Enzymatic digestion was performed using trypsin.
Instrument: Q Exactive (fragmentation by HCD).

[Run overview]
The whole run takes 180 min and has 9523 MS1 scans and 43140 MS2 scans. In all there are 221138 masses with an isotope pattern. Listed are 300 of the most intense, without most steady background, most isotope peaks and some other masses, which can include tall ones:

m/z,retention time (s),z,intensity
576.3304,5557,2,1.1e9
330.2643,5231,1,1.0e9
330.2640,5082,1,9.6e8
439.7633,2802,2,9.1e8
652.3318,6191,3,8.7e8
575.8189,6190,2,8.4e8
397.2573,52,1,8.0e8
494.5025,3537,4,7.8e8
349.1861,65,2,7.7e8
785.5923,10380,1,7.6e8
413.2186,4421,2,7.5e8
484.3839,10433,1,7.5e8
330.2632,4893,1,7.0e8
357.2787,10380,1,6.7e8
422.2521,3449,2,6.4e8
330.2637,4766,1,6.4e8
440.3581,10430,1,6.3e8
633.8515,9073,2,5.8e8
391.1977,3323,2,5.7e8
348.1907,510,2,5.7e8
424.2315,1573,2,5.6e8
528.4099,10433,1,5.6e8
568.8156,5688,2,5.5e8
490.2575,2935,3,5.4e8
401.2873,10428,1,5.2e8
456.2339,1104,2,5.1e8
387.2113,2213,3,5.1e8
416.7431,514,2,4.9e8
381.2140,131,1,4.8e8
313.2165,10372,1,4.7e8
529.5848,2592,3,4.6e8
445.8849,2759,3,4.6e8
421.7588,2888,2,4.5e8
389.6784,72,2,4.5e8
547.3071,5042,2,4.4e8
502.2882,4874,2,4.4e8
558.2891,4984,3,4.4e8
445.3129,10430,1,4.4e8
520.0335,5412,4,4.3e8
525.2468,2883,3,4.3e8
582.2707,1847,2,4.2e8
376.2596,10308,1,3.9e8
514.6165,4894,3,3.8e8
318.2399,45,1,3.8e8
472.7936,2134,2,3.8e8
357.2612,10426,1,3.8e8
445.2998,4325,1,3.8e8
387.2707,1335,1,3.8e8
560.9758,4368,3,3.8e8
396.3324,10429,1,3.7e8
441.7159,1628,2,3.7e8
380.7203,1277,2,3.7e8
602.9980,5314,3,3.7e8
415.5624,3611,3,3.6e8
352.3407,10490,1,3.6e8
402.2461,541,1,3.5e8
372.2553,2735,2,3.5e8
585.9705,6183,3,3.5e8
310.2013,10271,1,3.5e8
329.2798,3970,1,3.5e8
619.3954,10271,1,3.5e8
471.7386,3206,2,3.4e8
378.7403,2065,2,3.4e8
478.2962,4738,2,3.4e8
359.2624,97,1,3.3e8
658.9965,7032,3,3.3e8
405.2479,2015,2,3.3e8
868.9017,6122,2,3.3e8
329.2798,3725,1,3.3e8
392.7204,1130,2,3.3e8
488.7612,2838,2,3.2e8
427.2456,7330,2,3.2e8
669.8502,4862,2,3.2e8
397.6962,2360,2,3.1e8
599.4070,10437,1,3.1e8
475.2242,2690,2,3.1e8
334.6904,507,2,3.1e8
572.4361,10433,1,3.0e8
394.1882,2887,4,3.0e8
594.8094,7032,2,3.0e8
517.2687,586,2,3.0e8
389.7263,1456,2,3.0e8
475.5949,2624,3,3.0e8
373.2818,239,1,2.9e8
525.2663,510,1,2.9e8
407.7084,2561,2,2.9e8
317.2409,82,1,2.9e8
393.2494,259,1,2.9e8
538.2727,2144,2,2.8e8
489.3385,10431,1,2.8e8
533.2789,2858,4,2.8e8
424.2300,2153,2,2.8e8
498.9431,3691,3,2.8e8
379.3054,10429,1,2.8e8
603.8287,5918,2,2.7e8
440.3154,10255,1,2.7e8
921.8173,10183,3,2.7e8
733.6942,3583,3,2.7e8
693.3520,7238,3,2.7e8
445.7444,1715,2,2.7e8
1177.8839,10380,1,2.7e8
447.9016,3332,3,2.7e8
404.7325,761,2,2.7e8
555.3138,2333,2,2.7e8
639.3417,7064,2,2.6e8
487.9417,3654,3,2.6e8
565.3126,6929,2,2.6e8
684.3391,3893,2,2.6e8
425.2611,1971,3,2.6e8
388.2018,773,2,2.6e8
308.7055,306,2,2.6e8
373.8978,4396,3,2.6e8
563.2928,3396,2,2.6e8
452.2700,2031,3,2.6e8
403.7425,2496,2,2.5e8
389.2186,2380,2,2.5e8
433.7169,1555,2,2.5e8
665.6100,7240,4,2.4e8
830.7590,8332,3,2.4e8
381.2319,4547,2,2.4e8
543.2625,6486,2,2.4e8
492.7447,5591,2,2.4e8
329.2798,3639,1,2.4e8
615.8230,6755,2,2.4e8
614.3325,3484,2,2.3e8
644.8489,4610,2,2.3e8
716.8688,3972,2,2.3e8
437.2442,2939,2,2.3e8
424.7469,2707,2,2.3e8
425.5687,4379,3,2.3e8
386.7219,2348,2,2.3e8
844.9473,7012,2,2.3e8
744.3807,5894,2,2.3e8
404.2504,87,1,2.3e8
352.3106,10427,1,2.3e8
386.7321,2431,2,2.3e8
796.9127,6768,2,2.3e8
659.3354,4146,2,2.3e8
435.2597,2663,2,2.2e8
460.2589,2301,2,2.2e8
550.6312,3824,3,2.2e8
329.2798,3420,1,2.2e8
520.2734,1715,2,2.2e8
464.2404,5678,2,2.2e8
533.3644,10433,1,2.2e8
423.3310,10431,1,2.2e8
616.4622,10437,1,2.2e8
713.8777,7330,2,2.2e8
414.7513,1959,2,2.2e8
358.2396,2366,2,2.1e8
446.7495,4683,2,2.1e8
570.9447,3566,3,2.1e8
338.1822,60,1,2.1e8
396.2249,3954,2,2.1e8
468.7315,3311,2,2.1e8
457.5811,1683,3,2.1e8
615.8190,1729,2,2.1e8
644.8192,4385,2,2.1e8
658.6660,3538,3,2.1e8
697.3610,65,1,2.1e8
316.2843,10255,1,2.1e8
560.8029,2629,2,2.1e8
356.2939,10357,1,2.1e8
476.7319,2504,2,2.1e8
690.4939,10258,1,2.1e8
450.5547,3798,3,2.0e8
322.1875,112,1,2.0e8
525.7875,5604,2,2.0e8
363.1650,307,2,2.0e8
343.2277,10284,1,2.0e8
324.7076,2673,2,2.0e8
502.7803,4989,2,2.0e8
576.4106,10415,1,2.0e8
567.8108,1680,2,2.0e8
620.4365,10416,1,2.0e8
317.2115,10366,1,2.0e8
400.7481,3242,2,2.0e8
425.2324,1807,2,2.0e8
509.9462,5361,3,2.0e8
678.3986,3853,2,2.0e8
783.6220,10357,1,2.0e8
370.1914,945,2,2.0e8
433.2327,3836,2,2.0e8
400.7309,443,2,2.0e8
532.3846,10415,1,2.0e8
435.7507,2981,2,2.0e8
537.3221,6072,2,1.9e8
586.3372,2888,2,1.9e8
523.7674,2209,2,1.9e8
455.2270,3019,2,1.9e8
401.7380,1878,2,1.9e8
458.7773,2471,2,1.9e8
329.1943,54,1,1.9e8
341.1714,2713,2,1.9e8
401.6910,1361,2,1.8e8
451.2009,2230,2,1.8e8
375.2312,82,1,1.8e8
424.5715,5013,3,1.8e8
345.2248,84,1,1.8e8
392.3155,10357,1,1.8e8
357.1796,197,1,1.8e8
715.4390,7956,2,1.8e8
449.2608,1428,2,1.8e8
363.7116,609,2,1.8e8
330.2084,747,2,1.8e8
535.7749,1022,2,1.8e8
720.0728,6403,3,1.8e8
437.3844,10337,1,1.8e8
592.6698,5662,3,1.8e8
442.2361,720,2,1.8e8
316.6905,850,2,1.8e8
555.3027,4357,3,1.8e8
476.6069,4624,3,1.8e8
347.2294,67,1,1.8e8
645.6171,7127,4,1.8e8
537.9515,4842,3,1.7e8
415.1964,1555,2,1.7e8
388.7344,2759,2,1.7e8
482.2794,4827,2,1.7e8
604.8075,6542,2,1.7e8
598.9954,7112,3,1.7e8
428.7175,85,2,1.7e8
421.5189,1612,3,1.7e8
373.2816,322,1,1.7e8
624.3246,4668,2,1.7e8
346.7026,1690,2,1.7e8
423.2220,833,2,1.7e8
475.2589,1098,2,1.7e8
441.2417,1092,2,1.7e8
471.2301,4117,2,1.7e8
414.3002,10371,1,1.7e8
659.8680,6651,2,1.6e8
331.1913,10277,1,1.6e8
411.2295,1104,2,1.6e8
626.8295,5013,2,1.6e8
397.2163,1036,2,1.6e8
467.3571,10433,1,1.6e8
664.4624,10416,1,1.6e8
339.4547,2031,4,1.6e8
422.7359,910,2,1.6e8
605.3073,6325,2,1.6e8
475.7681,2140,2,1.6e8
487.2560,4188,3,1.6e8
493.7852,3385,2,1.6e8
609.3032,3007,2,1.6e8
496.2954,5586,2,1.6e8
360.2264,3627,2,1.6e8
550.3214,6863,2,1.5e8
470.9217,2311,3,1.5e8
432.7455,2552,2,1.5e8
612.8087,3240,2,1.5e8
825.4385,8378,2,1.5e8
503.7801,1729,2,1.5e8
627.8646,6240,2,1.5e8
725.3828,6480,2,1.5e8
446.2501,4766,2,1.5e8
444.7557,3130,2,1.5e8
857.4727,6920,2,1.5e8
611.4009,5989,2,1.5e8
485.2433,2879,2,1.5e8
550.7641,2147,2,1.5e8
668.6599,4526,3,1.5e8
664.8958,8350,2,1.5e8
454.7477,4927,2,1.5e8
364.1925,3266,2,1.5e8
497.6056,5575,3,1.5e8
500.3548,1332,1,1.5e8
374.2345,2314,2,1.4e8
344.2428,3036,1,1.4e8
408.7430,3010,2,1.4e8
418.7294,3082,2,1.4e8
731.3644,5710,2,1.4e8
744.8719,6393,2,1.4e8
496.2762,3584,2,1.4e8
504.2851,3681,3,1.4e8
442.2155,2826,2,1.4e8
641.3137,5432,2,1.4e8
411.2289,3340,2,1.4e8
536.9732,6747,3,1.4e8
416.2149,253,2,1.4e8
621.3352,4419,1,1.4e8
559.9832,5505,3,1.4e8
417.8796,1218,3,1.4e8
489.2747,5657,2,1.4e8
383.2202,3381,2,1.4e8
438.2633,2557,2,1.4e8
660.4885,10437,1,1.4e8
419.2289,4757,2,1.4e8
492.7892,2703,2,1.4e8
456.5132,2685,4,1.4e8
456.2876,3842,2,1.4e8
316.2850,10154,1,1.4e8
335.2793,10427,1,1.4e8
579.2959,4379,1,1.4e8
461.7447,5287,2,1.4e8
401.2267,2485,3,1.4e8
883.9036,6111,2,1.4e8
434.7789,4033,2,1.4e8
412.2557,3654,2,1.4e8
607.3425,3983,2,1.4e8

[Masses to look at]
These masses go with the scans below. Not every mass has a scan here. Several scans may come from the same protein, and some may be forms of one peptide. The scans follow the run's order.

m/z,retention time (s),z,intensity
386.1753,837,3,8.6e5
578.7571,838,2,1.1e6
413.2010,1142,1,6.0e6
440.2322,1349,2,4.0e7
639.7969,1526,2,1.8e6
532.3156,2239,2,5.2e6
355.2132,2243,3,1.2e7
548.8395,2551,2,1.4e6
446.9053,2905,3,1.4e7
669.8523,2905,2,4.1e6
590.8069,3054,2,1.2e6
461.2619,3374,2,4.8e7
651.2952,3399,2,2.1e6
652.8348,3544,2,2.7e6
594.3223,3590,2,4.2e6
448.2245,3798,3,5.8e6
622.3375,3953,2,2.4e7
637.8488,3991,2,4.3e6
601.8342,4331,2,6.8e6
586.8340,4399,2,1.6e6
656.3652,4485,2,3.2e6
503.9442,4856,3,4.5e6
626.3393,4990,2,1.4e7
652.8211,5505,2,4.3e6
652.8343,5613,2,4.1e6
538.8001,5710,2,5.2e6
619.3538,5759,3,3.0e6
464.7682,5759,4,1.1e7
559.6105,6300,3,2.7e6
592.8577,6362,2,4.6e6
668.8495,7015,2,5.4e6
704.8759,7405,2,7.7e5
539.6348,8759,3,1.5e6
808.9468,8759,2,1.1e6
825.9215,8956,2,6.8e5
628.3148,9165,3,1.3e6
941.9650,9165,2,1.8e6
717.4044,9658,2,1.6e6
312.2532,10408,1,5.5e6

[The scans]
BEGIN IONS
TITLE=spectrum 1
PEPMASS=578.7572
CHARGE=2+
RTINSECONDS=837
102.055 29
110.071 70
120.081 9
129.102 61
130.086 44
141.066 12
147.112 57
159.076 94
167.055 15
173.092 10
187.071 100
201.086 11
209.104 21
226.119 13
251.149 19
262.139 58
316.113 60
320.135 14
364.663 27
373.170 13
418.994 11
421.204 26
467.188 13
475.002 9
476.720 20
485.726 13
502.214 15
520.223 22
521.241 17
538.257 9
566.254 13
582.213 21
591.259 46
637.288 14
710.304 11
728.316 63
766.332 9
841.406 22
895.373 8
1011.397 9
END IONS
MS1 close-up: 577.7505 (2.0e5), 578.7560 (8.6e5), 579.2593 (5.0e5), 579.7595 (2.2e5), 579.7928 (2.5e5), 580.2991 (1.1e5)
Candidates, best first:
* DAELHAEEDK, 0.99
Assignments: 102.055 imm(E) | 110.071 imm(H) | 129.102 y1-H2O | 130.086 y1-NH3 | 147.112 y1 | 159.076 a2 | 173.092 int(AE-CO) | 187.071 b2 | 201.086 int(AE) | 209.104 int(HA) | 251.149 int(LH) | 262.139 y2 | 316.113 b3 | 364.663 y6 2+ | 373.170 y3-H2O | 421.204 y7 2+ | 467.188 int(HAEE) | 476.720 y8-H2O 2+ | 485.726 y8 2+ | 502.214 y4-H2O | 520.223 y4 | 521.241 y9 2+ | 538.257 a5 | 566.254 b5 | 591.259 y5 | 637.288 b6 | 710.304 y6-H2O | 728.316 y6 | 766.332 b7 | 841.406 y7 | 895.373 b8

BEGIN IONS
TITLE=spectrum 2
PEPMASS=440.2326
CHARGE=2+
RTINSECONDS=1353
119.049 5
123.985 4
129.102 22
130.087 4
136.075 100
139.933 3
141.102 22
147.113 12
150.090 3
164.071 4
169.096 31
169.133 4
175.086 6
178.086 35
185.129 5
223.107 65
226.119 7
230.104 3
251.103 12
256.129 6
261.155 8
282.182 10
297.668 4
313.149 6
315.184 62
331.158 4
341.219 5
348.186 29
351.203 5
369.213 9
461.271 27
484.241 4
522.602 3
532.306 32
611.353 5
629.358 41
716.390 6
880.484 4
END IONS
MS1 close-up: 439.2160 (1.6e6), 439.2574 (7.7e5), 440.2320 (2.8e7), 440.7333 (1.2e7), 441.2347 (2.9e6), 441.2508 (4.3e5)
Candidates, best first:
* YSPALSNK, 0.99
Assignments: 129.102 y1-H2O | 130.087 y1-NH3 | 136.075 imm(Y) | 141.102 int(PA-CO) | 147.113 y1 | 169.096 int(PA) | 185.129 int(AL) | 223.107 a2 | 251.103 b2 | 256.129 int(SPA) | 261.155 y2 | 282.182 int(PAL) | 315.184 y6 2+ | 331.158 y3-NH3 | 348.186 y3 | 369.213 int(SPAL) | 461.271 y4 | 532.306 y5 | 611.353 y6-H2O | 629.358 y6 | 716.390 y7

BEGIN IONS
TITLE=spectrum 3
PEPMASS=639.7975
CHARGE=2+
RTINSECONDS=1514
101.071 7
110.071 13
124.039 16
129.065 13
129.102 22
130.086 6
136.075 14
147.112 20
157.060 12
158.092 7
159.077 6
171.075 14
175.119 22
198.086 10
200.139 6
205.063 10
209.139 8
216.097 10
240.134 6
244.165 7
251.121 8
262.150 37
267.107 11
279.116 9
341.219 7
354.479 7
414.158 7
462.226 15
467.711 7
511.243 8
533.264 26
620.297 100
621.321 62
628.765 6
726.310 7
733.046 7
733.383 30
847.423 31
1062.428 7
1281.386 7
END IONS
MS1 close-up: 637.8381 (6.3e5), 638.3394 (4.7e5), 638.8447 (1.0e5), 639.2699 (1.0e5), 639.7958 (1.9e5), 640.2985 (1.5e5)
Candidates, best first:
* GASSENLSAAESR, 0.99
Assignments: 101.071 a2 | 129.065 b2 | 158.092 y1-NH3 | 159.077 int(AS) | 175.119 y1 | 198.086 b3-H2O | 216.097 b3 | 262.150 y2 | 414.158 b5-H2O | 462.226 y4 | 533.264 y5 | 620.297 y6 | 733.383 y7 | 847.423 y8

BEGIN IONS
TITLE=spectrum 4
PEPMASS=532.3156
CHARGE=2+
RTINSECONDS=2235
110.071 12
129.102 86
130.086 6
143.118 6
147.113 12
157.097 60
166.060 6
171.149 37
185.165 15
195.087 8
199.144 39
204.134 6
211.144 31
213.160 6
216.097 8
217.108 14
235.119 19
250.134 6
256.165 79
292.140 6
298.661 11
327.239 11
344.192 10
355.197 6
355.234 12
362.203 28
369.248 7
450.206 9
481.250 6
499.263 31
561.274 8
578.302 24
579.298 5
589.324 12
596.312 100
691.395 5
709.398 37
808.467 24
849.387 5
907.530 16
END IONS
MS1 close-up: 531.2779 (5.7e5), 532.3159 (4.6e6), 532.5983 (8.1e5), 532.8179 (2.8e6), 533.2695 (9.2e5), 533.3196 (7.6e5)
Candidates, best first:
* GVVVLPHGTGK, 0.99
Assignments: 110.071 imm(H) | 129.102 a2 | 130.086 y1-NH3 | 147.113 y1 | 157.097 b2 | 171.149 int(VV-CO) | 185.165 int(VL-CO) | 195.087 int(HG) | 199.144 int(VV) | 204.134 y2 | 211.144 int(LP) | 213.160 int(VL) | 216.097 int(GTG) | 235.119 int(PH) | 250.134 y5 2+ | 256.165 b3 | 292.140 int(PHG) | 298.661 y6 2+ | 327.239 a4 | 344.192 y4-H2O | 355.234 b4 | 362.203 y4 | 450.206 int(PHGTG) | 481.250 y5-H2O | 499.263 y5 | 578.302 y6-H2O | 596.312 y6 | 691.395 y7-H2O | 709.398 y7 | 808.467 y8 | 907.530 y9

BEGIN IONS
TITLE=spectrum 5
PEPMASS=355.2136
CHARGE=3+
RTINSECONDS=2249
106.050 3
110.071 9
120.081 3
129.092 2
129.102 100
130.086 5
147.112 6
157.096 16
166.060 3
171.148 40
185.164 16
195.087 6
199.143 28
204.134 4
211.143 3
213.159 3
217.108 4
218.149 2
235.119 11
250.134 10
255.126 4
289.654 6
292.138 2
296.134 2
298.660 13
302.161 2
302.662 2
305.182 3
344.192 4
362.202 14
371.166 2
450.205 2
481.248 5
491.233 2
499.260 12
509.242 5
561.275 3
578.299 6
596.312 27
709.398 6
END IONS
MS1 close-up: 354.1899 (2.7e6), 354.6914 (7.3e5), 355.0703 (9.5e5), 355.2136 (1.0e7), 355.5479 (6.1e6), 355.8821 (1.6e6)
The same neutral mass as scan 4, in a different charge state and at about the same time. The peaks in common include scan 4's y1, y2, y4, y5, y5 2+, y6, y6 2+ and y7.
Candidates, best first:
* GVVVLPHGTGK, 0.99
Assignments: 110.071 imm(H) | 129.102 a2 | 130.086 y1-NH3 | 147.112 y1 | 157.096 b2 | 171.148 int(VV-CO) | 185.164 int(VL-CO) | 195.087 int(HG) | 199.143 int(VV) | 204.134 y2 | 211.143 int(LP) | 213.159 int(VL) | 235.119 int(PH) | 250.134 y5 2+ | 289.654 y6-H2O 2+ | 292.138 int(PHG) | 296.134 int(HGT) | 298.660 y6 2+ | 305.182 y3 | 344.192 y4-H2O | 362.202 y4 | 450.205 int(PHGTG) | 481.248 y5-H2O | 499.260 y5 | 578.299 y6-H2O | 596.312 y6 | 709.398 y7

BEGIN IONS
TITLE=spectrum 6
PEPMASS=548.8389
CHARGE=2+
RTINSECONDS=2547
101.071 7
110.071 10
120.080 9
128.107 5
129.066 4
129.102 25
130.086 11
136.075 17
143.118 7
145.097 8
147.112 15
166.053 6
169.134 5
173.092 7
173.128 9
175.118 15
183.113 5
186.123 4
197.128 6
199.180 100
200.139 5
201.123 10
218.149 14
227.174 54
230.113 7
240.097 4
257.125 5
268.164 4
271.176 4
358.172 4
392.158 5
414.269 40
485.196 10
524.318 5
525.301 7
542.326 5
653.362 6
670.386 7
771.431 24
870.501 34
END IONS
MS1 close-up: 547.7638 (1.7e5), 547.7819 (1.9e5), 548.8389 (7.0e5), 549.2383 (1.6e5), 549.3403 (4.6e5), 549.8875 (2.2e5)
Candidates, best first:
* LIVTQQPVAK, 0.99
Assignments: 101.071 imm(Q) | 129.102 y1-H2O | 130.086 y1-NH3 | 147.112 y1 | 169.134 int(PV-CO) | 197.128 int(PV) | 199.180 a2 | 200.139 y2-H2O | 201.123 y2-NH3 | 218.149 y2 | 227.174 b2 | 230.113 int(TQ) | 257.125 int(QQ) | 268.164 int(PVA) | 358.172 int(TQQ) | 414.269 y4 | 525.301 y5-NH3 | 542.326 y5 | 653.362 y6-NH3 | 670.386 y6 | 771.431 y7 | 870.501 y8

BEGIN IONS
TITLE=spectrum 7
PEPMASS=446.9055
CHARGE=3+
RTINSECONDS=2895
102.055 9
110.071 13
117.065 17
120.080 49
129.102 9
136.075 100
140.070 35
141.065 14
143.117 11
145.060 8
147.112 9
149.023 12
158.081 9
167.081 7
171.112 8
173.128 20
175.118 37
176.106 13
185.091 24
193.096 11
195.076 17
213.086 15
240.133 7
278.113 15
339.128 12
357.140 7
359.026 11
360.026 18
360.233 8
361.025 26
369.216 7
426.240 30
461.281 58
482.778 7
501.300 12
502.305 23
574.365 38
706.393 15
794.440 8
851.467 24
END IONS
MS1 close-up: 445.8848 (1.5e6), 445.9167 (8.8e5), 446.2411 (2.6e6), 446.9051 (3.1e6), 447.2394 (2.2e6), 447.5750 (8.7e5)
Candidates, best first:
* ETGSLGGYITK(cam)R, 0.90
Assignments: 102.055 a1 | 117.065 int(GS-CO) | 136.075 imm(Y) | 143.117 int(LG-CO) | 145.060 int(GS) | 171.112 int(LG) | 175.118 y1 | 213.086 b2-H2O | 278.113 int(GGY) | 357.140 b4-H2O | 360.233 y2 | 369.216 y5 2+ | 426.240 y7 2+ | 461.281 y3 | 482.778 y8 2+ | 574.365 y4 | 794.440 y6 | 851.467 y7

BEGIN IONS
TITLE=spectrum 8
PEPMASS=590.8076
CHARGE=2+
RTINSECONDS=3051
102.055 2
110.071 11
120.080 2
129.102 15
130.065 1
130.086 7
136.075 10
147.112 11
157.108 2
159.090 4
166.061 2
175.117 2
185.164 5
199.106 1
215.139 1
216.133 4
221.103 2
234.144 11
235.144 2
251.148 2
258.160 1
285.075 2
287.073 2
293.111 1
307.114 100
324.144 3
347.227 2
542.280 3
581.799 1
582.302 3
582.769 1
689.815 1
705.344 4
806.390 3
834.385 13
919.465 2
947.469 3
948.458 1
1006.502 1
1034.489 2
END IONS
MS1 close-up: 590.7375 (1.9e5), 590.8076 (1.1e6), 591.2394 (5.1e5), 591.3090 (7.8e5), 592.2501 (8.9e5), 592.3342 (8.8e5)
Candidates, best first:
* RQWAYELSK, 0.99
Assignments: 102.055 imm(E) | 129.102 y1-H2O | 130.086 y1-NH3 | 136.075 imm(Y) | 147.112 y1 | 159.090 imm(W) | 216.133 y2-H2O | 234.144 y2 | 235.144 y2 M+1 | 347.227 y3 | 542.280 b4 | 581.799 precursor-H2O 2+ | 705.344 b5 | 806.390 a6 | 834.385 b6 | 947.469 b7 | 1006.502 y8-H2O

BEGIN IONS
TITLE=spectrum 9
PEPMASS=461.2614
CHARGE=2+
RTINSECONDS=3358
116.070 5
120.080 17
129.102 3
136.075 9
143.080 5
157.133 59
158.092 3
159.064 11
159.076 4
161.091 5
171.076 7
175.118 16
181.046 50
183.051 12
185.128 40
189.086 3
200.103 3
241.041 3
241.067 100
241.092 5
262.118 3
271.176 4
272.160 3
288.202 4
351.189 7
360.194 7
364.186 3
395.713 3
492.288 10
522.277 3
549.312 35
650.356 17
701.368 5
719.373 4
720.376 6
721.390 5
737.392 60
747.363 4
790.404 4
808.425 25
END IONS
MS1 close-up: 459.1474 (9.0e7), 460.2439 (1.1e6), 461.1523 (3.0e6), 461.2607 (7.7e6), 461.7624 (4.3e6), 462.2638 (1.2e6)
Candidates, best first:
* LASTGGFLR, 0.99
Assignments: 120.080 imm(F) | 157.133 a2 | 158.092 y1-NH3 | 159.076 int(AS) | 161.091 int(ST-CO) | 171.076 int(ST-H2O) | 175.118 y1 | 185.128 b2 | 189.086 int(ST) | 262.118 int(GGF) | 271.176 y2-NH3 | 272.160 b3 | 288.202 y2 | 360.194 y7-H2O 2+ | 395.713 y8-H2O 2+ | 492.288 y4 | 549.312 y5 | 650.356 y6 | 719.373 y7-H2O | 737.392 y7 | 808.425 y8

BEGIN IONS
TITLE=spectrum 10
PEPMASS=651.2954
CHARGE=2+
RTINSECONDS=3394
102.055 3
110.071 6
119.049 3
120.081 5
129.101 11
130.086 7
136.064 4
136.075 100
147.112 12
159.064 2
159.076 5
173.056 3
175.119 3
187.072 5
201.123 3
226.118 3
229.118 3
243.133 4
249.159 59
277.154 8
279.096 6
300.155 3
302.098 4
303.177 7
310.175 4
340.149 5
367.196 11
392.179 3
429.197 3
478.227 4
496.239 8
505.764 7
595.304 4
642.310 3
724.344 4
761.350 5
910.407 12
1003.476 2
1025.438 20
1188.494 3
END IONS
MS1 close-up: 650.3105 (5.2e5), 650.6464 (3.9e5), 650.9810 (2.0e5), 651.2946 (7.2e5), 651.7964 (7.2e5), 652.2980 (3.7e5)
Candidates, best first:
* LYDGEEVEGYK, 0.99
Assignments: 102.055 imm(E) | 129.101 y1-H2O | 130.086 y1-NH3 | 136.075 imm(Y) | 147.112 y1 | 159.076 int(GE-CO) | 173.056 int(DG) | 187.072 int(GE) | 201.123 int(EV-CO) | 229.118 int(EV) | 249.159 a2 | 277.154 b2 | 279.096 int(YD) | 302.098 int(DGE) | 310.175 y2 | 367.196 y3 | 392.179 b3 | 478.227 y4-H2O | 496.239 y4 | 595.304 y5 | 724.344 y6 | 910.407 y8 | 1025.438 y9 | 1188.494 y10

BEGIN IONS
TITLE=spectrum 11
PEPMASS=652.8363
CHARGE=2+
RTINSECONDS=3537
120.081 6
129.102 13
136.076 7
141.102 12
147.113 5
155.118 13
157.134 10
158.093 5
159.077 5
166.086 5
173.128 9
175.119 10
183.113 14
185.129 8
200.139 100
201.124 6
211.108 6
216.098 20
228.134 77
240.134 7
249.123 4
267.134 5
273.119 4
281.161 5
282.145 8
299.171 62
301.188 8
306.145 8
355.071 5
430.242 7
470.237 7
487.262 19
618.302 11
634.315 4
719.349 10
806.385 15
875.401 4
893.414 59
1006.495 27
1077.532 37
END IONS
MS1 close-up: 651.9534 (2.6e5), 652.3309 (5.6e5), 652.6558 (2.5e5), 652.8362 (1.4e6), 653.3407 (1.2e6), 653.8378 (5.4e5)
Candidates, best first:
* NIAISSTMGPSAR, 0.99
Assignments: 157.134 int(IA-CO) | 158.093 y1-NH3 | 159.077 int(SA) | 173.128 int(IS-CO) | 175.119 y1 | 183.113 int(IS-H2O) | 185.129 int(IA) | 200.139 a2 | 201.124 int(IS) | 211.108 b2-NH3 | 228.134 b2 | 281.161 b3-H2O | 282.145 b3-NH3 | 299.171 b3 | 430.242 y4 | 470.237 y5-NH3 | 487.262 y5 | 618.302 y6 | 719.349 y7 | 806.385 y8 | 875.401 y9-H2O | 893.414 y9 | 1006.495 y10 | 1077.532 y11

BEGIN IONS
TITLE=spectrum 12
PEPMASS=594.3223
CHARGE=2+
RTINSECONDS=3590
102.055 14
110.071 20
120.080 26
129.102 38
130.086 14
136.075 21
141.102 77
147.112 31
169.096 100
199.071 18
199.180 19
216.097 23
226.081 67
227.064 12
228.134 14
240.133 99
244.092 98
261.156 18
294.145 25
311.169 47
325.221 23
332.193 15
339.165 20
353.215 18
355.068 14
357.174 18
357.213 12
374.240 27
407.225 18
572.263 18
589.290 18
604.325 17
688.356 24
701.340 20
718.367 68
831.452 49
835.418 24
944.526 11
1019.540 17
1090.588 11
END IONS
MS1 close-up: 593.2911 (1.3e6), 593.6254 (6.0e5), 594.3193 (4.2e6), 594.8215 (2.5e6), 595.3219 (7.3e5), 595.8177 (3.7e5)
Candidates, best first:
* PAALFVQEANK, 0.99
Assignments: 102.055 imm(E) | 120.080 imm(F) | 129.102 y1-H2O | 130.086 y1-NH3 | 141.102 a2 | 147.112 y1 | 169.096 b2 | 228.134 int(VQ) | 240.133 b3 | 261.156 y2 | 325.221 a4 | 332.193 y3 | 339.165 int(VQE-H2O) | 353.215 b4 | 357.174 int(VQE) | 572.263 y5-NH3 | 589.290 y5 | 688.356 y6 | 835.418 y7 | 1019.540 y9 | 1090.588 y10

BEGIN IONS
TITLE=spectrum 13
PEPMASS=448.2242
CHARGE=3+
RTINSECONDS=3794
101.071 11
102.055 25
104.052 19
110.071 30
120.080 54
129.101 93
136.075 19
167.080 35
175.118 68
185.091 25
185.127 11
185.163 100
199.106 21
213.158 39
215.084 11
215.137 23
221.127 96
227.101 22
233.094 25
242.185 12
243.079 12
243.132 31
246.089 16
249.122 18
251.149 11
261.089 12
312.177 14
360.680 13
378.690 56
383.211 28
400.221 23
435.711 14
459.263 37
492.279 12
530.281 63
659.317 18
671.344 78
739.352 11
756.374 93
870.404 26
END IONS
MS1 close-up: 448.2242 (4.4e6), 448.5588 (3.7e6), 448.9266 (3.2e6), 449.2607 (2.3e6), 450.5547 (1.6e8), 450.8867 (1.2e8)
Candidates, best first:
* VLEMNPEFAHR, 0.99
Assignments: 102.055 imm(E) | 104.052 imm(M) | 110.071 imm(H) | 120.080 imm(F) | 175.118 y1 | 185.163 a2 | 199.106 int(PE-CO) | 213.158 b2 | 215.137 int(LE-CO) | 227.101 int(PE) | 233.094 int(EM-CO) | 243.079 int(EM-H2O) | 243.132 int(LE) | 246.089 int(MN) | 261.089 int(EM) | 312.177 y2 | 378.690 y6 2+ | 383.211 y3 | 435.711 y7 2+ | 530.281 y4 | 659.317 y5 | 739.352 y6-NH3 | 756.374 y6

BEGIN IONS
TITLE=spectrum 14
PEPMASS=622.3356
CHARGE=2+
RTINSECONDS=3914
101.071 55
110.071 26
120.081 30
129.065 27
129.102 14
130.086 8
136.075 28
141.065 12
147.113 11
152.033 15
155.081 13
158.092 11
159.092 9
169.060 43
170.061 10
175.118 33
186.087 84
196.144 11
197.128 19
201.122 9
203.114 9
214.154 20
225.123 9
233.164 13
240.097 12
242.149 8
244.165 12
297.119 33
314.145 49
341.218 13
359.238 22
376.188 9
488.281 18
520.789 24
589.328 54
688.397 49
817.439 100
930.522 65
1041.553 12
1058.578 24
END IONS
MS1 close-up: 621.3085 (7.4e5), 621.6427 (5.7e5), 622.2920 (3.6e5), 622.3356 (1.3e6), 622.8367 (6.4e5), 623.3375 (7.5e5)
Candidates, best first:
* GQQIEVTEALR, 0.99
Assignments: 101.071 imm(Q) | 158.092 a2 | 169.060 b2-NH3 | 175.118 y1 | 186.087 b2 | 201.122 int(VT) | 214.154 int(QI-CO) | 242.149 int(QI) | 297.119 b3-NH3 | 314.145 b3 | 359.238 y3 | 488.281 y4 | 520.789 y9-H2O 2+ | 589.328 y5 | 688.397 y6 | 817.439 y7 | 930.522 y8 | 1041.553 y9-NH3 | 1058.578 y9

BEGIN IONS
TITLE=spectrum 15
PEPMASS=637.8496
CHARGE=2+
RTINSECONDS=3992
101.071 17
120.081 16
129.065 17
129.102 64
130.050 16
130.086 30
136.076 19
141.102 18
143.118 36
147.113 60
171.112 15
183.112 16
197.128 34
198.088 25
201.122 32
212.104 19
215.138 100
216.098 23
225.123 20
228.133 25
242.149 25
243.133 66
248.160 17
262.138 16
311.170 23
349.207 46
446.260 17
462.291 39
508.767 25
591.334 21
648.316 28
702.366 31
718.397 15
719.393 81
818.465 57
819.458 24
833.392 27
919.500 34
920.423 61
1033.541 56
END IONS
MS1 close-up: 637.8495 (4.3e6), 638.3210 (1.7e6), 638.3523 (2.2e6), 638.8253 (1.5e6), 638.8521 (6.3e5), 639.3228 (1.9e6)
Candidates, best first:
* AGINTVQELTTK, 0.99
Assignments: 101.071 a2 | 129.065 b2 | 129.102 y1-H2O | 130.086 y1-NH3 | 143.118 int(GI-CO) | 147.113 y1 | 171.112 int(GI) | 183.112 int(TV-H2O) | 197.128 int(LT-H2O) | 198.088 int(NT-H2O) | 201.122 int(TV) | 215.138 int(LT) | 216.098 int(NT) | 225.123 int(EL-H2O) | 228.133 int(IN) | 242.149 b3 | 243.133 int(EL) | 248.160 y2 | 349.207 y3 | 462.291 y4 | 508.767 y9-NH3 2+ | 591.334 y5 | 702.366 y6-NH3 | 719.393 y6 | 818.465 y7 | 919.500 y8 | 1033.541 y9

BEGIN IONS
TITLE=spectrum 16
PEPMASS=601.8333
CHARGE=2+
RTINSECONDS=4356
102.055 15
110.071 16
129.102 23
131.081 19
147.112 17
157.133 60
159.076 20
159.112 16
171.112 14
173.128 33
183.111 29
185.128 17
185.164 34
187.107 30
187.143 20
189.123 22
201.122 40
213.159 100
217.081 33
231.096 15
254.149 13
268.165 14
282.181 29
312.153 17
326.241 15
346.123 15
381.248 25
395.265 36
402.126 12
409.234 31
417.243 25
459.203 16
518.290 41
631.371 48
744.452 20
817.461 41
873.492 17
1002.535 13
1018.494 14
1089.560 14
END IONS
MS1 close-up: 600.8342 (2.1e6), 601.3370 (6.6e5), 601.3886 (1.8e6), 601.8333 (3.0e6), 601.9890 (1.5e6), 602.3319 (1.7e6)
Candidates, best first:
* LSEELLTGNVK, 0.99
Assignments: 102.055 imm(E) | 129.102 y1-H2O | 147.112 y1 | 173.128 a2 | 183.111 b2-H2O | 201.122 b2 | 312.153 b3-H2O | 346.123 int(SEE) | 417.243 y4 | 459.203 b4 | 518.290 y5 | 631.371 y6 | 744.452 y7 | 873.492 y8 | 1002.535 y9 | 1089.560 y10

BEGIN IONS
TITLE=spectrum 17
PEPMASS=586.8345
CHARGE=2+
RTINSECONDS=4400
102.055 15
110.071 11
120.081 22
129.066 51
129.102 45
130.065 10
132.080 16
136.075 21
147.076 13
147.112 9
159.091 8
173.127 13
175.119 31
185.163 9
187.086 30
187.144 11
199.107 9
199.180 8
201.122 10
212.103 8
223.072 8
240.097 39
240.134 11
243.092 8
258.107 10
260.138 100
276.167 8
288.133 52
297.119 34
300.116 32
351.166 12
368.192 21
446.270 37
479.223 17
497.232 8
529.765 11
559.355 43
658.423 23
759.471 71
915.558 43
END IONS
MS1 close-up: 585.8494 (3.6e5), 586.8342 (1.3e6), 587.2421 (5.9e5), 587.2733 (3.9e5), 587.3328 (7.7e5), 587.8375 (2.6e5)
Candidates, best first:
* EQGVTVIGLTR, 0.99
Assignments: 102.055 a1 | 175.119 y1 | 240.097 b2-H2O | 258.107 b2 | 276.167 y2 | 297.119 b3-H2O | 446.270 y4 | 497.232 b5-H2O | 559.355 y5 | 658.423 y6 | 759.471 y7 | 915.558 y9

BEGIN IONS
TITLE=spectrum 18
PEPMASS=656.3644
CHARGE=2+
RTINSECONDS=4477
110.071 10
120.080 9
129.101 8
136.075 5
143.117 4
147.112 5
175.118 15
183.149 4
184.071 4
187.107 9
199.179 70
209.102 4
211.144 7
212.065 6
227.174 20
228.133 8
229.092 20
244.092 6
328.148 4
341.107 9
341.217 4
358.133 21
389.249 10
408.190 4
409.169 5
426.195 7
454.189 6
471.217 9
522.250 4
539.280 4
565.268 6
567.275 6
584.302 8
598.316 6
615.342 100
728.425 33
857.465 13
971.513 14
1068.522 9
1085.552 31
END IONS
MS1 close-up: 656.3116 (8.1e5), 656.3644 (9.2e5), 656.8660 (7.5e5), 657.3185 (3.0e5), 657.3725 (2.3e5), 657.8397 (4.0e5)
Candidates, best first:
* IINNEIPETLR, 0.99
Assignments: 175.118 y1 | 183.149 int(IP-CO) | 199.179 a2 | 211.144 int(IP) | 227.174 b2 | 228.133 int(IN) | 229.092 int(NN) | 244.092 int(NE) | 328.148 int(PET) | 341.217 b3 | 358.133 int(NNE) | 389.249 y3 | 471.217 int(INNE) | 567.275 b5-NH3 | 584.302 b5 | 598.316 y5-NH3 | 615.342 y5 | 728.425 y6 | 857.465 y7 | 971.513 y8 | 1068.522 y9-NH3 | 1085.552 y9

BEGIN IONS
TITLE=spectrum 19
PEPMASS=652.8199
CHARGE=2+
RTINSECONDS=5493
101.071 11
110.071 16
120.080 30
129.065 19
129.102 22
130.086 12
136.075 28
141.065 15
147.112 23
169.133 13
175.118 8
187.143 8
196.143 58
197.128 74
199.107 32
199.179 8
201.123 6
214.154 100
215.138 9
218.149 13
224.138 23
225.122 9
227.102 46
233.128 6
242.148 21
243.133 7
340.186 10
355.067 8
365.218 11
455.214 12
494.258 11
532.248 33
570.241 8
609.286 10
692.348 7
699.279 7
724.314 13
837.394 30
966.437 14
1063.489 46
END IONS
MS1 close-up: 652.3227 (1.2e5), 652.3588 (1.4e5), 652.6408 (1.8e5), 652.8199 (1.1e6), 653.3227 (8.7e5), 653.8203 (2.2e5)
Candidates, best first:
* QLPELDDEFAK, 0.99
Assignments: 101.071 a1 | 120.080 imm(F) | 129.102 y1-H2O | 130.086 y1-NH3 | 147.112 y1 | 199.107 int(PE-CO) | 201.123 y2-NH3 | 214.154 a2 | 215.138 int(EL-CO) | 218.149 y2 | 224.138 b2-H2O | 225.122 b2-NH3 | 227.102 int(PE) | 242.148 b2 | 243.133 int(EL) | 340.186 int(LPE) | 365.218 y3 | 455.214 int(PELD) | 494.258 y4 | 532.248 y9 2+ | 570.241 int(PELDD) | 609.286 y5 | 699.279 int(PELDDE) | 724.314 y6 | 837.394 y7 | 966.437 y8 | 1063.489 y9

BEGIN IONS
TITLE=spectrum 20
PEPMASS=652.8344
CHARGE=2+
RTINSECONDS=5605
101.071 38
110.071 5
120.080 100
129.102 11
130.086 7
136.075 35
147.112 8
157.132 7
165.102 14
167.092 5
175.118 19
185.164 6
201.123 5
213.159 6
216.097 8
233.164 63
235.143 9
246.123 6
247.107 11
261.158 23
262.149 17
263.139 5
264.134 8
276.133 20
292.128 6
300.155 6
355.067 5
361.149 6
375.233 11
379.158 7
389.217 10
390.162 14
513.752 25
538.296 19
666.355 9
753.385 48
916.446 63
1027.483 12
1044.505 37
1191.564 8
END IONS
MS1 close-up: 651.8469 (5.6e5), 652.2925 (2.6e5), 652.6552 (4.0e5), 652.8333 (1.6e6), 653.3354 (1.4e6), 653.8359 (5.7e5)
Candidates, best first:
* IFQYSQYLSR, 0.99
Assignments: 101.071 imm(Q) | 120.080 imm(F) | 136.075 imm(Y) | 175.118 y1 | 201.123 int(LS) | 216.097 int(SQ) | 233.164 a2 | 261.158 b2 | 262.149 y2 | 264.134 int(QY-CO) | 276.133 int(FQ) | 292.128 int(QY) | 361.149 int(QYS-H2O) | 375.233 y3 | 379.158 int(QYS) | 389.217 b3 | 513.752 y8-H2O 2+ | 538.296 y4 | 666.355 y5 | 753.385 y6 | 916.446 y7 | 1027.483 y8-NH3 | 1044.505 y8 | 1191.564 y9

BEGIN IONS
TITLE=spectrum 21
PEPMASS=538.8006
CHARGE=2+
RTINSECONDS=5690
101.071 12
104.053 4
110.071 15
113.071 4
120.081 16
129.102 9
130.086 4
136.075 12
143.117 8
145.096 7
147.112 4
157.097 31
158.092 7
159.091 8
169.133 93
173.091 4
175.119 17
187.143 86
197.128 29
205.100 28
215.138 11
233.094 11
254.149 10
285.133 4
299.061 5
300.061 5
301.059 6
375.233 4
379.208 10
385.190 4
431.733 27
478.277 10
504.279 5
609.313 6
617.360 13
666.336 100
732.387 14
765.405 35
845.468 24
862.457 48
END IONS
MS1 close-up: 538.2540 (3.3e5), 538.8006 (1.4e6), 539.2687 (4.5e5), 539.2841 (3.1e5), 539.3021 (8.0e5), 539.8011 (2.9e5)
Candidates, best first:
* TLPVGMVGFR, 0.99
Assignments: 104.053 imm(M) | 120.081 imm(F) | 129.102 int(VG-CO) | 157.097 int(VG) | 158.092 y1-NH3 | 175.119 y1 | 187.143 a2 | 197.128 b2-H2O | 215.138 b2 | 254.149 int(PVG) | 379.208 y3 | 385.190 int(PVGM) | 431.733 y8 2+ | 478.277 y4 | 609.313 y5 | 666.336 y6 | 765.405 y7 | 862.457 y8

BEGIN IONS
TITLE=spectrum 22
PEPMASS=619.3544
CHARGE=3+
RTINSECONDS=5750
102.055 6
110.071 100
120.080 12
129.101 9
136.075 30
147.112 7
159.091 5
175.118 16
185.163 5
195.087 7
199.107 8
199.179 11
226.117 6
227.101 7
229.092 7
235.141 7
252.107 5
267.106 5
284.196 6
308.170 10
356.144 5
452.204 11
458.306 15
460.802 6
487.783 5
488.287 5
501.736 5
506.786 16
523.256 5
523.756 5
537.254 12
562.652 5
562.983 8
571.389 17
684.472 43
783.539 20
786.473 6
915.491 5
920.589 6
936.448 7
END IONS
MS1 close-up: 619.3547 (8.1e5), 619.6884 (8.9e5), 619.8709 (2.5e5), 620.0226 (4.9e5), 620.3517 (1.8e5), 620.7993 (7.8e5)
Candidates, best first:
* LGHNNIGTEHVLLGLIR, 0.90
Assignments: 102.055 imm(E) | 110.071 imm(H) | 175.118 y1 | 195.087 int(GH) | 229.092 int(NN) | 252.107 int(HN) | 267.106 int(EH) | 284.196 int(LLG) | 308.170 b3 | 458.306 y4 | 460.802 y8 2+ | 537.254 b10 2+ | 562.652 y15 3+ | 562.983 y15 3+ M+1 | 571.389 y5 | 684.472 y6 | 783.539 y7 | 936.448 b9

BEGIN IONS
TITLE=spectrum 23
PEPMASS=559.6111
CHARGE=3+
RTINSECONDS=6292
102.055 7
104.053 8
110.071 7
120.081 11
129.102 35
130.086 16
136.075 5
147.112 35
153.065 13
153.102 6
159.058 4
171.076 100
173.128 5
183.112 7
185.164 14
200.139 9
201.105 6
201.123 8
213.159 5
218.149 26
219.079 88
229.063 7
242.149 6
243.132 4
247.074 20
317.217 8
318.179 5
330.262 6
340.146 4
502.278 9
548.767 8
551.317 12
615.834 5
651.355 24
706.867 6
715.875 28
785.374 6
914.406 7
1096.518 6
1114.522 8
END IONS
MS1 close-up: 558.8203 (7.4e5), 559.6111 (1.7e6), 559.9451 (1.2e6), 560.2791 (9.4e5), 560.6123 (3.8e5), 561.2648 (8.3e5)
Candidates, best first:
* DMEAEIRDAEVTVAK, 0.99
Assignments: 102.055 imm(E) | 104.053 imm(M) | 129.102 y1-H2O | 130.086 y1-NH3 | 147.112 y1 | 200.139 y2-H2O | 201.123 y2-NH3 | 218.149 y2 | 219.079 a2 | 229.063 b2-H2O | 243.132 int(EI) | 247.074 b2 | 317.217 y3 | 551.317 y10 2+ | 615.834 y11 2+ | 651.355 y12 2+ | 706.867 y13-H2O 2+ | 715.875 y13 2+

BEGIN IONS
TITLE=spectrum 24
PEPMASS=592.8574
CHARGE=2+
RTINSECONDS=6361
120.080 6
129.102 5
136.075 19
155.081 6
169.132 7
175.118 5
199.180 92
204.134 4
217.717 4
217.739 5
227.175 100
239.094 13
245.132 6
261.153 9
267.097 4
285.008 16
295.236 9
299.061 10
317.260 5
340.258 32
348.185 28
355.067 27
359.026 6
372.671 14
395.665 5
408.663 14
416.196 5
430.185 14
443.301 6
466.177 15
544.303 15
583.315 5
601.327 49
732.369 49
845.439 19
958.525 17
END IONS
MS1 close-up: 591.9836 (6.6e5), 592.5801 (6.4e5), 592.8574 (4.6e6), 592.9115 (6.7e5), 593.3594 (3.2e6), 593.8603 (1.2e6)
Candidates, best first:
* ILLLMGPVSGGK, 0.99
Assignments: 129.102 y1-H2O | 155.081 int(GP) | 199.180 a2 | 204.134 y2 | 227.175 b2 | 245.132 int(LM) | 261.153 y3 | 340.258 b3 | 348.185 y4 | 544.303 y6 | 583.315 y7-H2O | 601.327 y7 | 732.369 y8 | 845.439 y9 | 958.525 y10

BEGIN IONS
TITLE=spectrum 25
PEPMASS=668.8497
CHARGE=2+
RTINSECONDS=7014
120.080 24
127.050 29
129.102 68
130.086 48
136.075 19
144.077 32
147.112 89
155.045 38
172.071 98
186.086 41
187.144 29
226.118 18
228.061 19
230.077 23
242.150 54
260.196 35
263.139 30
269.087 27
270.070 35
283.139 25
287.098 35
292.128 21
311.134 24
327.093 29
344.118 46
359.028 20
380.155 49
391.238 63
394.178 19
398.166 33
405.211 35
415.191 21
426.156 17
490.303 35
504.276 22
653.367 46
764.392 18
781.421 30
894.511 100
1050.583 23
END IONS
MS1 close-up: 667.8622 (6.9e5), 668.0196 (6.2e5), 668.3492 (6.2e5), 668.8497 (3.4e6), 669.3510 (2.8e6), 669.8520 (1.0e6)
Candidates, best first:
* NGDGVLQYVMLK, 0.99
Assignments: 129.102 y1-H2O | 130.086 y1-NH3 | 136.075 imm(Y) | 144.077 a2 | 147.112 y1 | 155.045 b2-NH3 | 172.071 b2 | 230.077 int(GDG) | 242.150 int(LQ) | 260.196 y2 | 263.139 int(YV) | 269.087 b3-H2O | 270.070 b3-NH3 | 287.098 b3 | 292.128 int(QY) | 327.093 b4-NH3 | 344.118 b4 | 391.238 y3 | 394.178 int(YVM) | 405.211 int(LQY) | 426.156 b5-NH3 | 490.303 y4 | 653.367 y5 | 764.392 y6-NH3 | 781.421 y6 | 894.511 y7

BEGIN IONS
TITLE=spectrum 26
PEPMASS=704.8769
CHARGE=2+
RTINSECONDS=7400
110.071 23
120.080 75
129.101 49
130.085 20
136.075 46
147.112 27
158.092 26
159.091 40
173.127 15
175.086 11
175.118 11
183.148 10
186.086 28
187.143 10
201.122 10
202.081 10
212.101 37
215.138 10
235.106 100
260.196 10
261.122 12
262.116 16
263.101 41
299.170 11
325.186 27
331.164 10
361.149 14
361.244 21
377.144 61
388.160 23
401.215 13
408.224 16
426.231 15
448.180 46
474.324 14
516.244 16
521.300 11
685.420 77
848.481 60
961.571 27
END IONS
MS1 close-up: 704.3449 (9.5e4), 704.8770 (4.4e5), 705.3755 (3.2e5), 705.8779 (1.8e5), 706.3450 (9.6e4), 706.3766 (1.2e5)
Candidates, best first:
* DFNALYPNLTLK, 0.99
Assignments: 120.080 imm(F) | 129.101 y1-H2O | 130.085 y1-NH3 | 136.075 imm(Y) | 147.112 y1 | 158.092 int(NA-CO) | 186.086 int(NA) | 187.143 int(LT-CO) | 212.101 int(PN) | 215.138 int(LT) | 235.106 a2 | 260.196 y2 | 261.122 int(YP) | 262.116 int(FN) | 263.101 b2 | 299.170 int(NAL) | 325.186 int(PNL) | 361.244 y3 | 377.144 b3 | 426.231 int(PNLT) | 448.180 b4 | 474.324 y4 | 685.420 y6 | 848.481 y7 | 961.571 y8

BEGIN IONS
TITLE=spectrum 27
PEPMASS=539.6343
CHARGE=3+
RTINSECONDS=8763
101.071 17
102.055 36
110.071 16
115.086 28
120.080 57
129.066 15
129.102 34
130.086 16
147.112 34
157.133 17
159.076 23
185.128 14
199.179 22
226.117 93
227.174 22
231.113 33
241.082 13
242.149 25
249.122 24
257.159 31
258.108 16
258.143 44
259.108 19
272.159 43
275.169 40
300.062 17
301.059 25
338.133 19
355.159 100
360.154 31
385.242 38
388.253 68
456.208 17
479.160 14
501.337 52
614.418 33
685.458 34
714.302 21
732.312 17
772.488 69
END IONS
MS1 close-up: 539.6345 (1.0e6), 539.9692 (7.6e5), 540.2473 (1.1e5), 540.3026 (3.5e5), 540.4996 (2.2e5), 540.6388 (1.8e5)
Candidates, best first:
* EFTPQEISAIILQK, 0.99
Assignments: 101.071 imm(Q) | 102.055 a1 | 120.080 imm(F) | 129.102 y1-H2O | 130.086 y1-NH3 | 147.112 y1 | 157.133 int(AI-CO) | 159.076 int(SA) | 185.128 int(AI) | 199.179 int(II-CO) | 226.117 int(PQ) | 227.174 int(II) | 242.149 int(LQ) | 249.122 a2 | 257.159 y2-H2O | 258.108 int(QE) | 258.143 y2-NH3 | 259.108 b2-H2O | 272.159 int(ISA) | 275.169 y2 | 355.159 int(PQE) | 360.154 b3-H2O | 385.242 int(ISAI) | 388.253 y3 | 456.208 int(TPQE) | 501.337 y4 | 614.418 y5 | 685.458 y6 | 714.302 b6-H2O | 732.312 b6 | 772.488 y7

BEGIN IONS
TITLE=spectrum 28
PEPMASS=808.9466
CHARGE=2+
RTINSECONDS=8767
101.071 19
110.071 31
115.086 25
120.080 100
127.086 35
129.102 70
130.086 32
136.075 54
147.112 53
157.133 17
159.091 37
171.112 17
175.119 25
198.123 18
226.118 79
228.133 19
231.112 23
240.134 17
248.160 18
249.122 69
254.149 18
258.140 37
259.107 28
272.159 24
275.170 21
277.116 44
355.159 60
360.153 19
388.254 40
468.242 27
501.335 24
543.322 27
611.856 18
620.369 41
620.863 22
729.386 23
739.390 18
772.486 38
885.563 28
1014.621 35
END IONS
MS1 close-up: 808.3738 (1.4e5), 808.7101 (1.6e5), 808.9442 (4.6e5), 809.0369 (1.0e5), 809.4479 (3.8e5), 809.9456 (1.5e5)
Same neutral mass as scan 27, at another charge and at about the same time. Shared peaks include that scan's y1, y2, y3, y4 and y7.
Candidates, best first:
* EFTPQEISAIILQK, 0.99
Assignments: 101.071 imm(Q) | 120.080 imm(F) | 129.102 y1-H2O | 130.086 y1-NH3 | 147.112 y1 | 198.123 int(PQ-CO) | 226.118 int(PQ) | 249.122 a2 | 254.149 int(ISA-H2O) | 258.140 y2-NH3 | 259.107 b2-H2O | 272.159 int(ISA) | 275.170 y2 | 277.116 b2 | 355.159 int(PQE) | 360.153 b3-H2O | 388.254 y3 | 468.242 int(PQEI) | 501.335 y4 | 611.856 y11-NH3 2+ | 620.369 y11 2+ | 772.486 y7 | 885.563 y8 | 1014.621 y9

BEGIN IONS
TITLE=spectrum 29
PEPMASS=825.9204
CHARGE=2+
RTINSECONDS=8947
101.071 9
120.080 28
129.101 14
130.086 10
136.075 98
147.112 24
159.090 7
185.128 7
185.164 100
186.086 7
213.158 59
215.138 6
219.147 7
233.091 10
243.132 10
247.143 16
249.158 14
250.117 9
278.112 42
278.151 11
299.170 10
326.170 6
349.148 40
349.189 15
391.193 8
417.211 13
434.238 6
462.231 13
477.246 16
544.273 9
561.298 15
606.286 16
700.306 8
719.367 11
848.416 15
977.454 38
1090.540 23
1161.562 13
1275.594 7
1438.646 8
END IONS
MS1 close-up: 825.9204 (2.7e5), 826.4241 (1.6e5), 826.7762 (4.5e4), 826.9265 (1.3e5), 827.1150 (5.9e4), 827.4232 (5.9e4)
Candidates, best first:
* VIYNAIEEIEQAMK, 0.99
Assignments: 101.071 imm(Q) | 129.101 y1-H2O | 130.086 y1-NH3 | 136.075 imm(Y) | 147.112 y1 | 185.128 int(AI) | 185.164 a2 | 186.086 int(NA) | 213.158 b2 | 215.138 int(IE-CO) | 243.132 int(IE) | 250.117 int(YN-CO) | 278.112 int(YN) | 278.151 y2 | 299.170 int(NAI) | 349.148 int(YNA) | 349.189 y3 | 391.193 int(IYN) | 462.231 int(IYNA) | 477.246 y4 | 544.273 b5-NH3 | 561.298 b5 | 606.286 y5 | 719.367 y6 | 848.416 y7 | 977.454 y8 | 1090.540 y9 | 1161.562 y10

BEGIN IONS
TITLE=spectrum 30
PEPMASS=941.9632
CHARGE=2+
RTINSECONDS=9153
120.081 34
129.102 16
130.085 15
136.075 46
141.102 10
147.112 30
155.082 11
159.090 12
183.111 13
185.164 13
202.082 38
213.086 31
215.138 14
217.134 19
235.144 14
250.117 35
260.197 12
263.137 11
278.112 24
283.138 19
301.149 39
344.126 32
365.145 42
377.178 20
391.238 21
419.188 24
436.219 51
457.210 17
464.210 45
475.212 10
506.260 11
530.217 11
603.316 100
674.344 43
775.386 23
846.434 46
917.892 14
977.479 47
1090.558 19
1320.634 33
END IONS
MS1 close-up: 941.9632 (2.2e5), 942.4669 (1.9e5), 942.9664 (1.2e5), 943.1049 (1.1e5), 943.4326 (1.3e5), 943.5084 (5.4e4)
Candidates, best first:
* VSNYVTELMATAPDMLK, 0.99
Assignments: 129.102 y1-H2O | 130.085 y1-NH3 | 136.075 imm(Y) | 147.112 y1 | 202.082 int(SN) | 213.086 int(PD) | 235.144 int(YV-CO) | 250.117 int(NY-CO) | 260.197 y2 | 263.137 int(YV) | 278.112 int(NY) | 283.138 b3-H2O | 301.149 b3 | 344.126 int(PDM) | 365.145 int(SNY) | 377.178 int(NYV) | 391.238 y3 | 436.219 a4 | 457.210 int(PDML) | 464.210 b4 | 506.260 y4 | 603.316 y5 | 674.344 y6 | 775.386 y7 | 846.434 y8 | 977.479 y9 | 1090.558 y10 | 1320.634 y12

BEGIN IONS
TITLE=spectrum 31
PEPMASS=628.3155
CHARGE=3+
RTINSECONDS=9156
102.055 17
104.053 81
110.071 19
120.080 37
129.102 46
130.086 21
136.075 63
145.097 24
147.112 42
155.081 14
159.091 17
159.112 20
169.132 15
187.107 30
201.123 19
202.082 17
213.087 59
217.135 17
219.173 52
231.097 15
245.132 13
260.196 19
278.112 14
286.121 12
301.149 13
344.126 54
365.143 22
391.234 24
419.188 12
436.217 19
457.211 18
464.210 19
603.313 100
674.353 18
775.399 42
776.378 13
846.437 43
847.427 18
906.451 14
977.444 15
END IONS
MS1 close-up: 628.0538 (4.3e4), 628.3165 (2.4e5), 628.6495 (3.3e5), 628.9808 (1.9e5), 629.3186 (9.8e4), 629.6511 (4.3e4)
The same neutral mass as scan 30, at another charge and at about the same time. Recurring here: that scan's b4, y1, y2, y3, y5, y6, y7 and y8.
Candidates, best first:
* VSNYVTELMATAPDMLK, 0.99
Assignments: 102.055 imm(E) | 104.053 imm(M) | 129.102 y1-H2O | 130.086 y1-NH3 | 136.075 imm(Y) | 147.112 y1 | 159.112 a2 | 187.107 b2 | 201.123 int(VT) | 202.082 int(SN) | 213.087 int(PD) | 217.135 int(LM-CO) | 231.097 int(TE) | 245.132 int(LM) | 260.196 y2 | 278.112 int(NY) | 301.149 b3 | 344.126 int(PDM) | 365.143 int(SNY) | 391.234 y3 | 436.217 a4 | 457.211 int(PDML) | 464.210 b4 | 603.313 y5 | 674.353 y6 | 775.399 y7 | 846.437 y8 | 906.451 b8

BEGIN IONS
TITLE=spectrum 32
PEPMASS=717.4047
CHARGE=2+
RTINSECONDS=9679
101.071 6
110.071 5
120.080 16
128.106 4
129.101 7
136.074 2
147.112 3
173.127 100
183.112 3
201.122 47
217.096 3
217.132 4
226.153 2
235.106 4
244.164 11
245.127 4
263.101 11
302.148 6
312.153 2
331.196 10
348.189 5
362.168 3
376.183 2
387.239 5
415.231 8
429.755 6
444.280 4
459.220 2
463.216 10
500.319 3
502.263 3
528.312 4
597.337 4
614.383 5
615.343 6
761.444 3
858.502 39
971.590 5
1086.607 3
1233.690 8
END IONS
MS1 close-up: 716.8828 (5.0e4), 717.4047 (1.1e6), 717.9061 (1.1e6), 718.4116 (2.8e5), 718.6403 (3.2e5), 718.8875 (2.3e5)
Candidates, best first:
* TVFDIPFGLLSPK, 0.99
Assignments: 120.080 imm(F) | 129.101 y1-H2O | 147.112 y1 | 173.127 a2 | 183.112 b2-H2O | 201.122 b2 | 217.132 int(PF-CO) | 226.153 y2-H2O | 235.106 int(FD-CO) | 244.164 y2 | 245.127 int(PF) | 263.101 int(FD) | 302.148 int(PFG) | 331.196 y3 | 348.189 b3 | 362.168 int(VFD) | 376.183 int(FDI) | 415.231 int(IPFG) | 429.755 y8 2+ | 444.280 y4 | 463.216 b4 | 528.312 int(PFGLL) | 614.383 y6 | 615.343 int(PFGLLS) | 761.444 y7 | 858.502 y8 | 971.590 y9 | 1086.607 y10 | 1233.690 y11

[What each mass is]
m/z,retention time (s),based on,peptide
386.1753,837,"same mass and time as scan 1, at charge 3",DAELHAEEDK
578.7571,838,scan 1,DAELHAEEDK
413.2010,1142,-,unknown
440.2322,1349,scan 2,YSPALSNK
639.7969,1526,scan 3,GASSENLSAAESR
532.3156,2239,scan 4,GVVVLPHGTGK
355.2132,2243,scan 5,GVVVLPHGTGK
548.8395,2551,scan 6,LIVTQQPVAK
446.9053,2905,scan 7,ETGSLGGYITK(cam)R
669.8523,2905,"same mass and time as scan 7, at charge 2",ETGSLGGYITK(cam)R
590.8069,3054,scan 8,RQWAYELSK
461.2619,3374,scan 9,LASTGGFLR
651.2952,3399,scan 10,LYDGEEVEGYK
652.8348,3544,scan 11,NIAISSTMGPSAR
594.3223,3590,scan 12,PAALFVQEANK
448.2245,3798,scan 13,VLEMNPEFAHR
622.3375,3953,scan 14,GQQIEVTEALR
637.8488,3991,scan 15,AGINTVQELTTK
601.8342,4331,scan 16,LSEELLTGNVK
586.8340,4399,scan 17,EQGVTVIGLTR
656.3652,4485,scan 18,IINNEIPETLR
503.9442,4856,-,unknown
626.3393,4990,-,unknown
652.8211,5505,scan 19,QLPELDDEFAK
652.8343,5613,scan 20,IFQYSQYLSR
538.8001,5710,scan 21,TLPVGMVGFR
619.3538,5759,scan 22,LGHNNIGTEHVLLGLIR
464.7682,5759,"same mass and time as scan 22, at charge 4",LGHNNIGTEHVLLGLIR
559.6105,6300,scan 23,DMEAEIRDAEVTVAK
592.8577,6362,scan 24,ILLLMGPVSGGK
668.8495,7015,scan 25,NGDGVLQYVMLK
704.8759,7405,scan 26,DFNALYPNLTLK
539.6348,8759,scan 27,EFTPQEISAIILQK
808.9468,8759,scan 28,EFTPQEISAIILQK
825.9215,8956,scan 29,VIYNAIEEIEQAMK
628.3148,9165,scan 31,VSNYVTELMATAPDMLK
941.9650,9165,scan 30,VSNYVTELMATAPDMLK
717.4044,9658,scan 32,TVFDIPFGLLSPK
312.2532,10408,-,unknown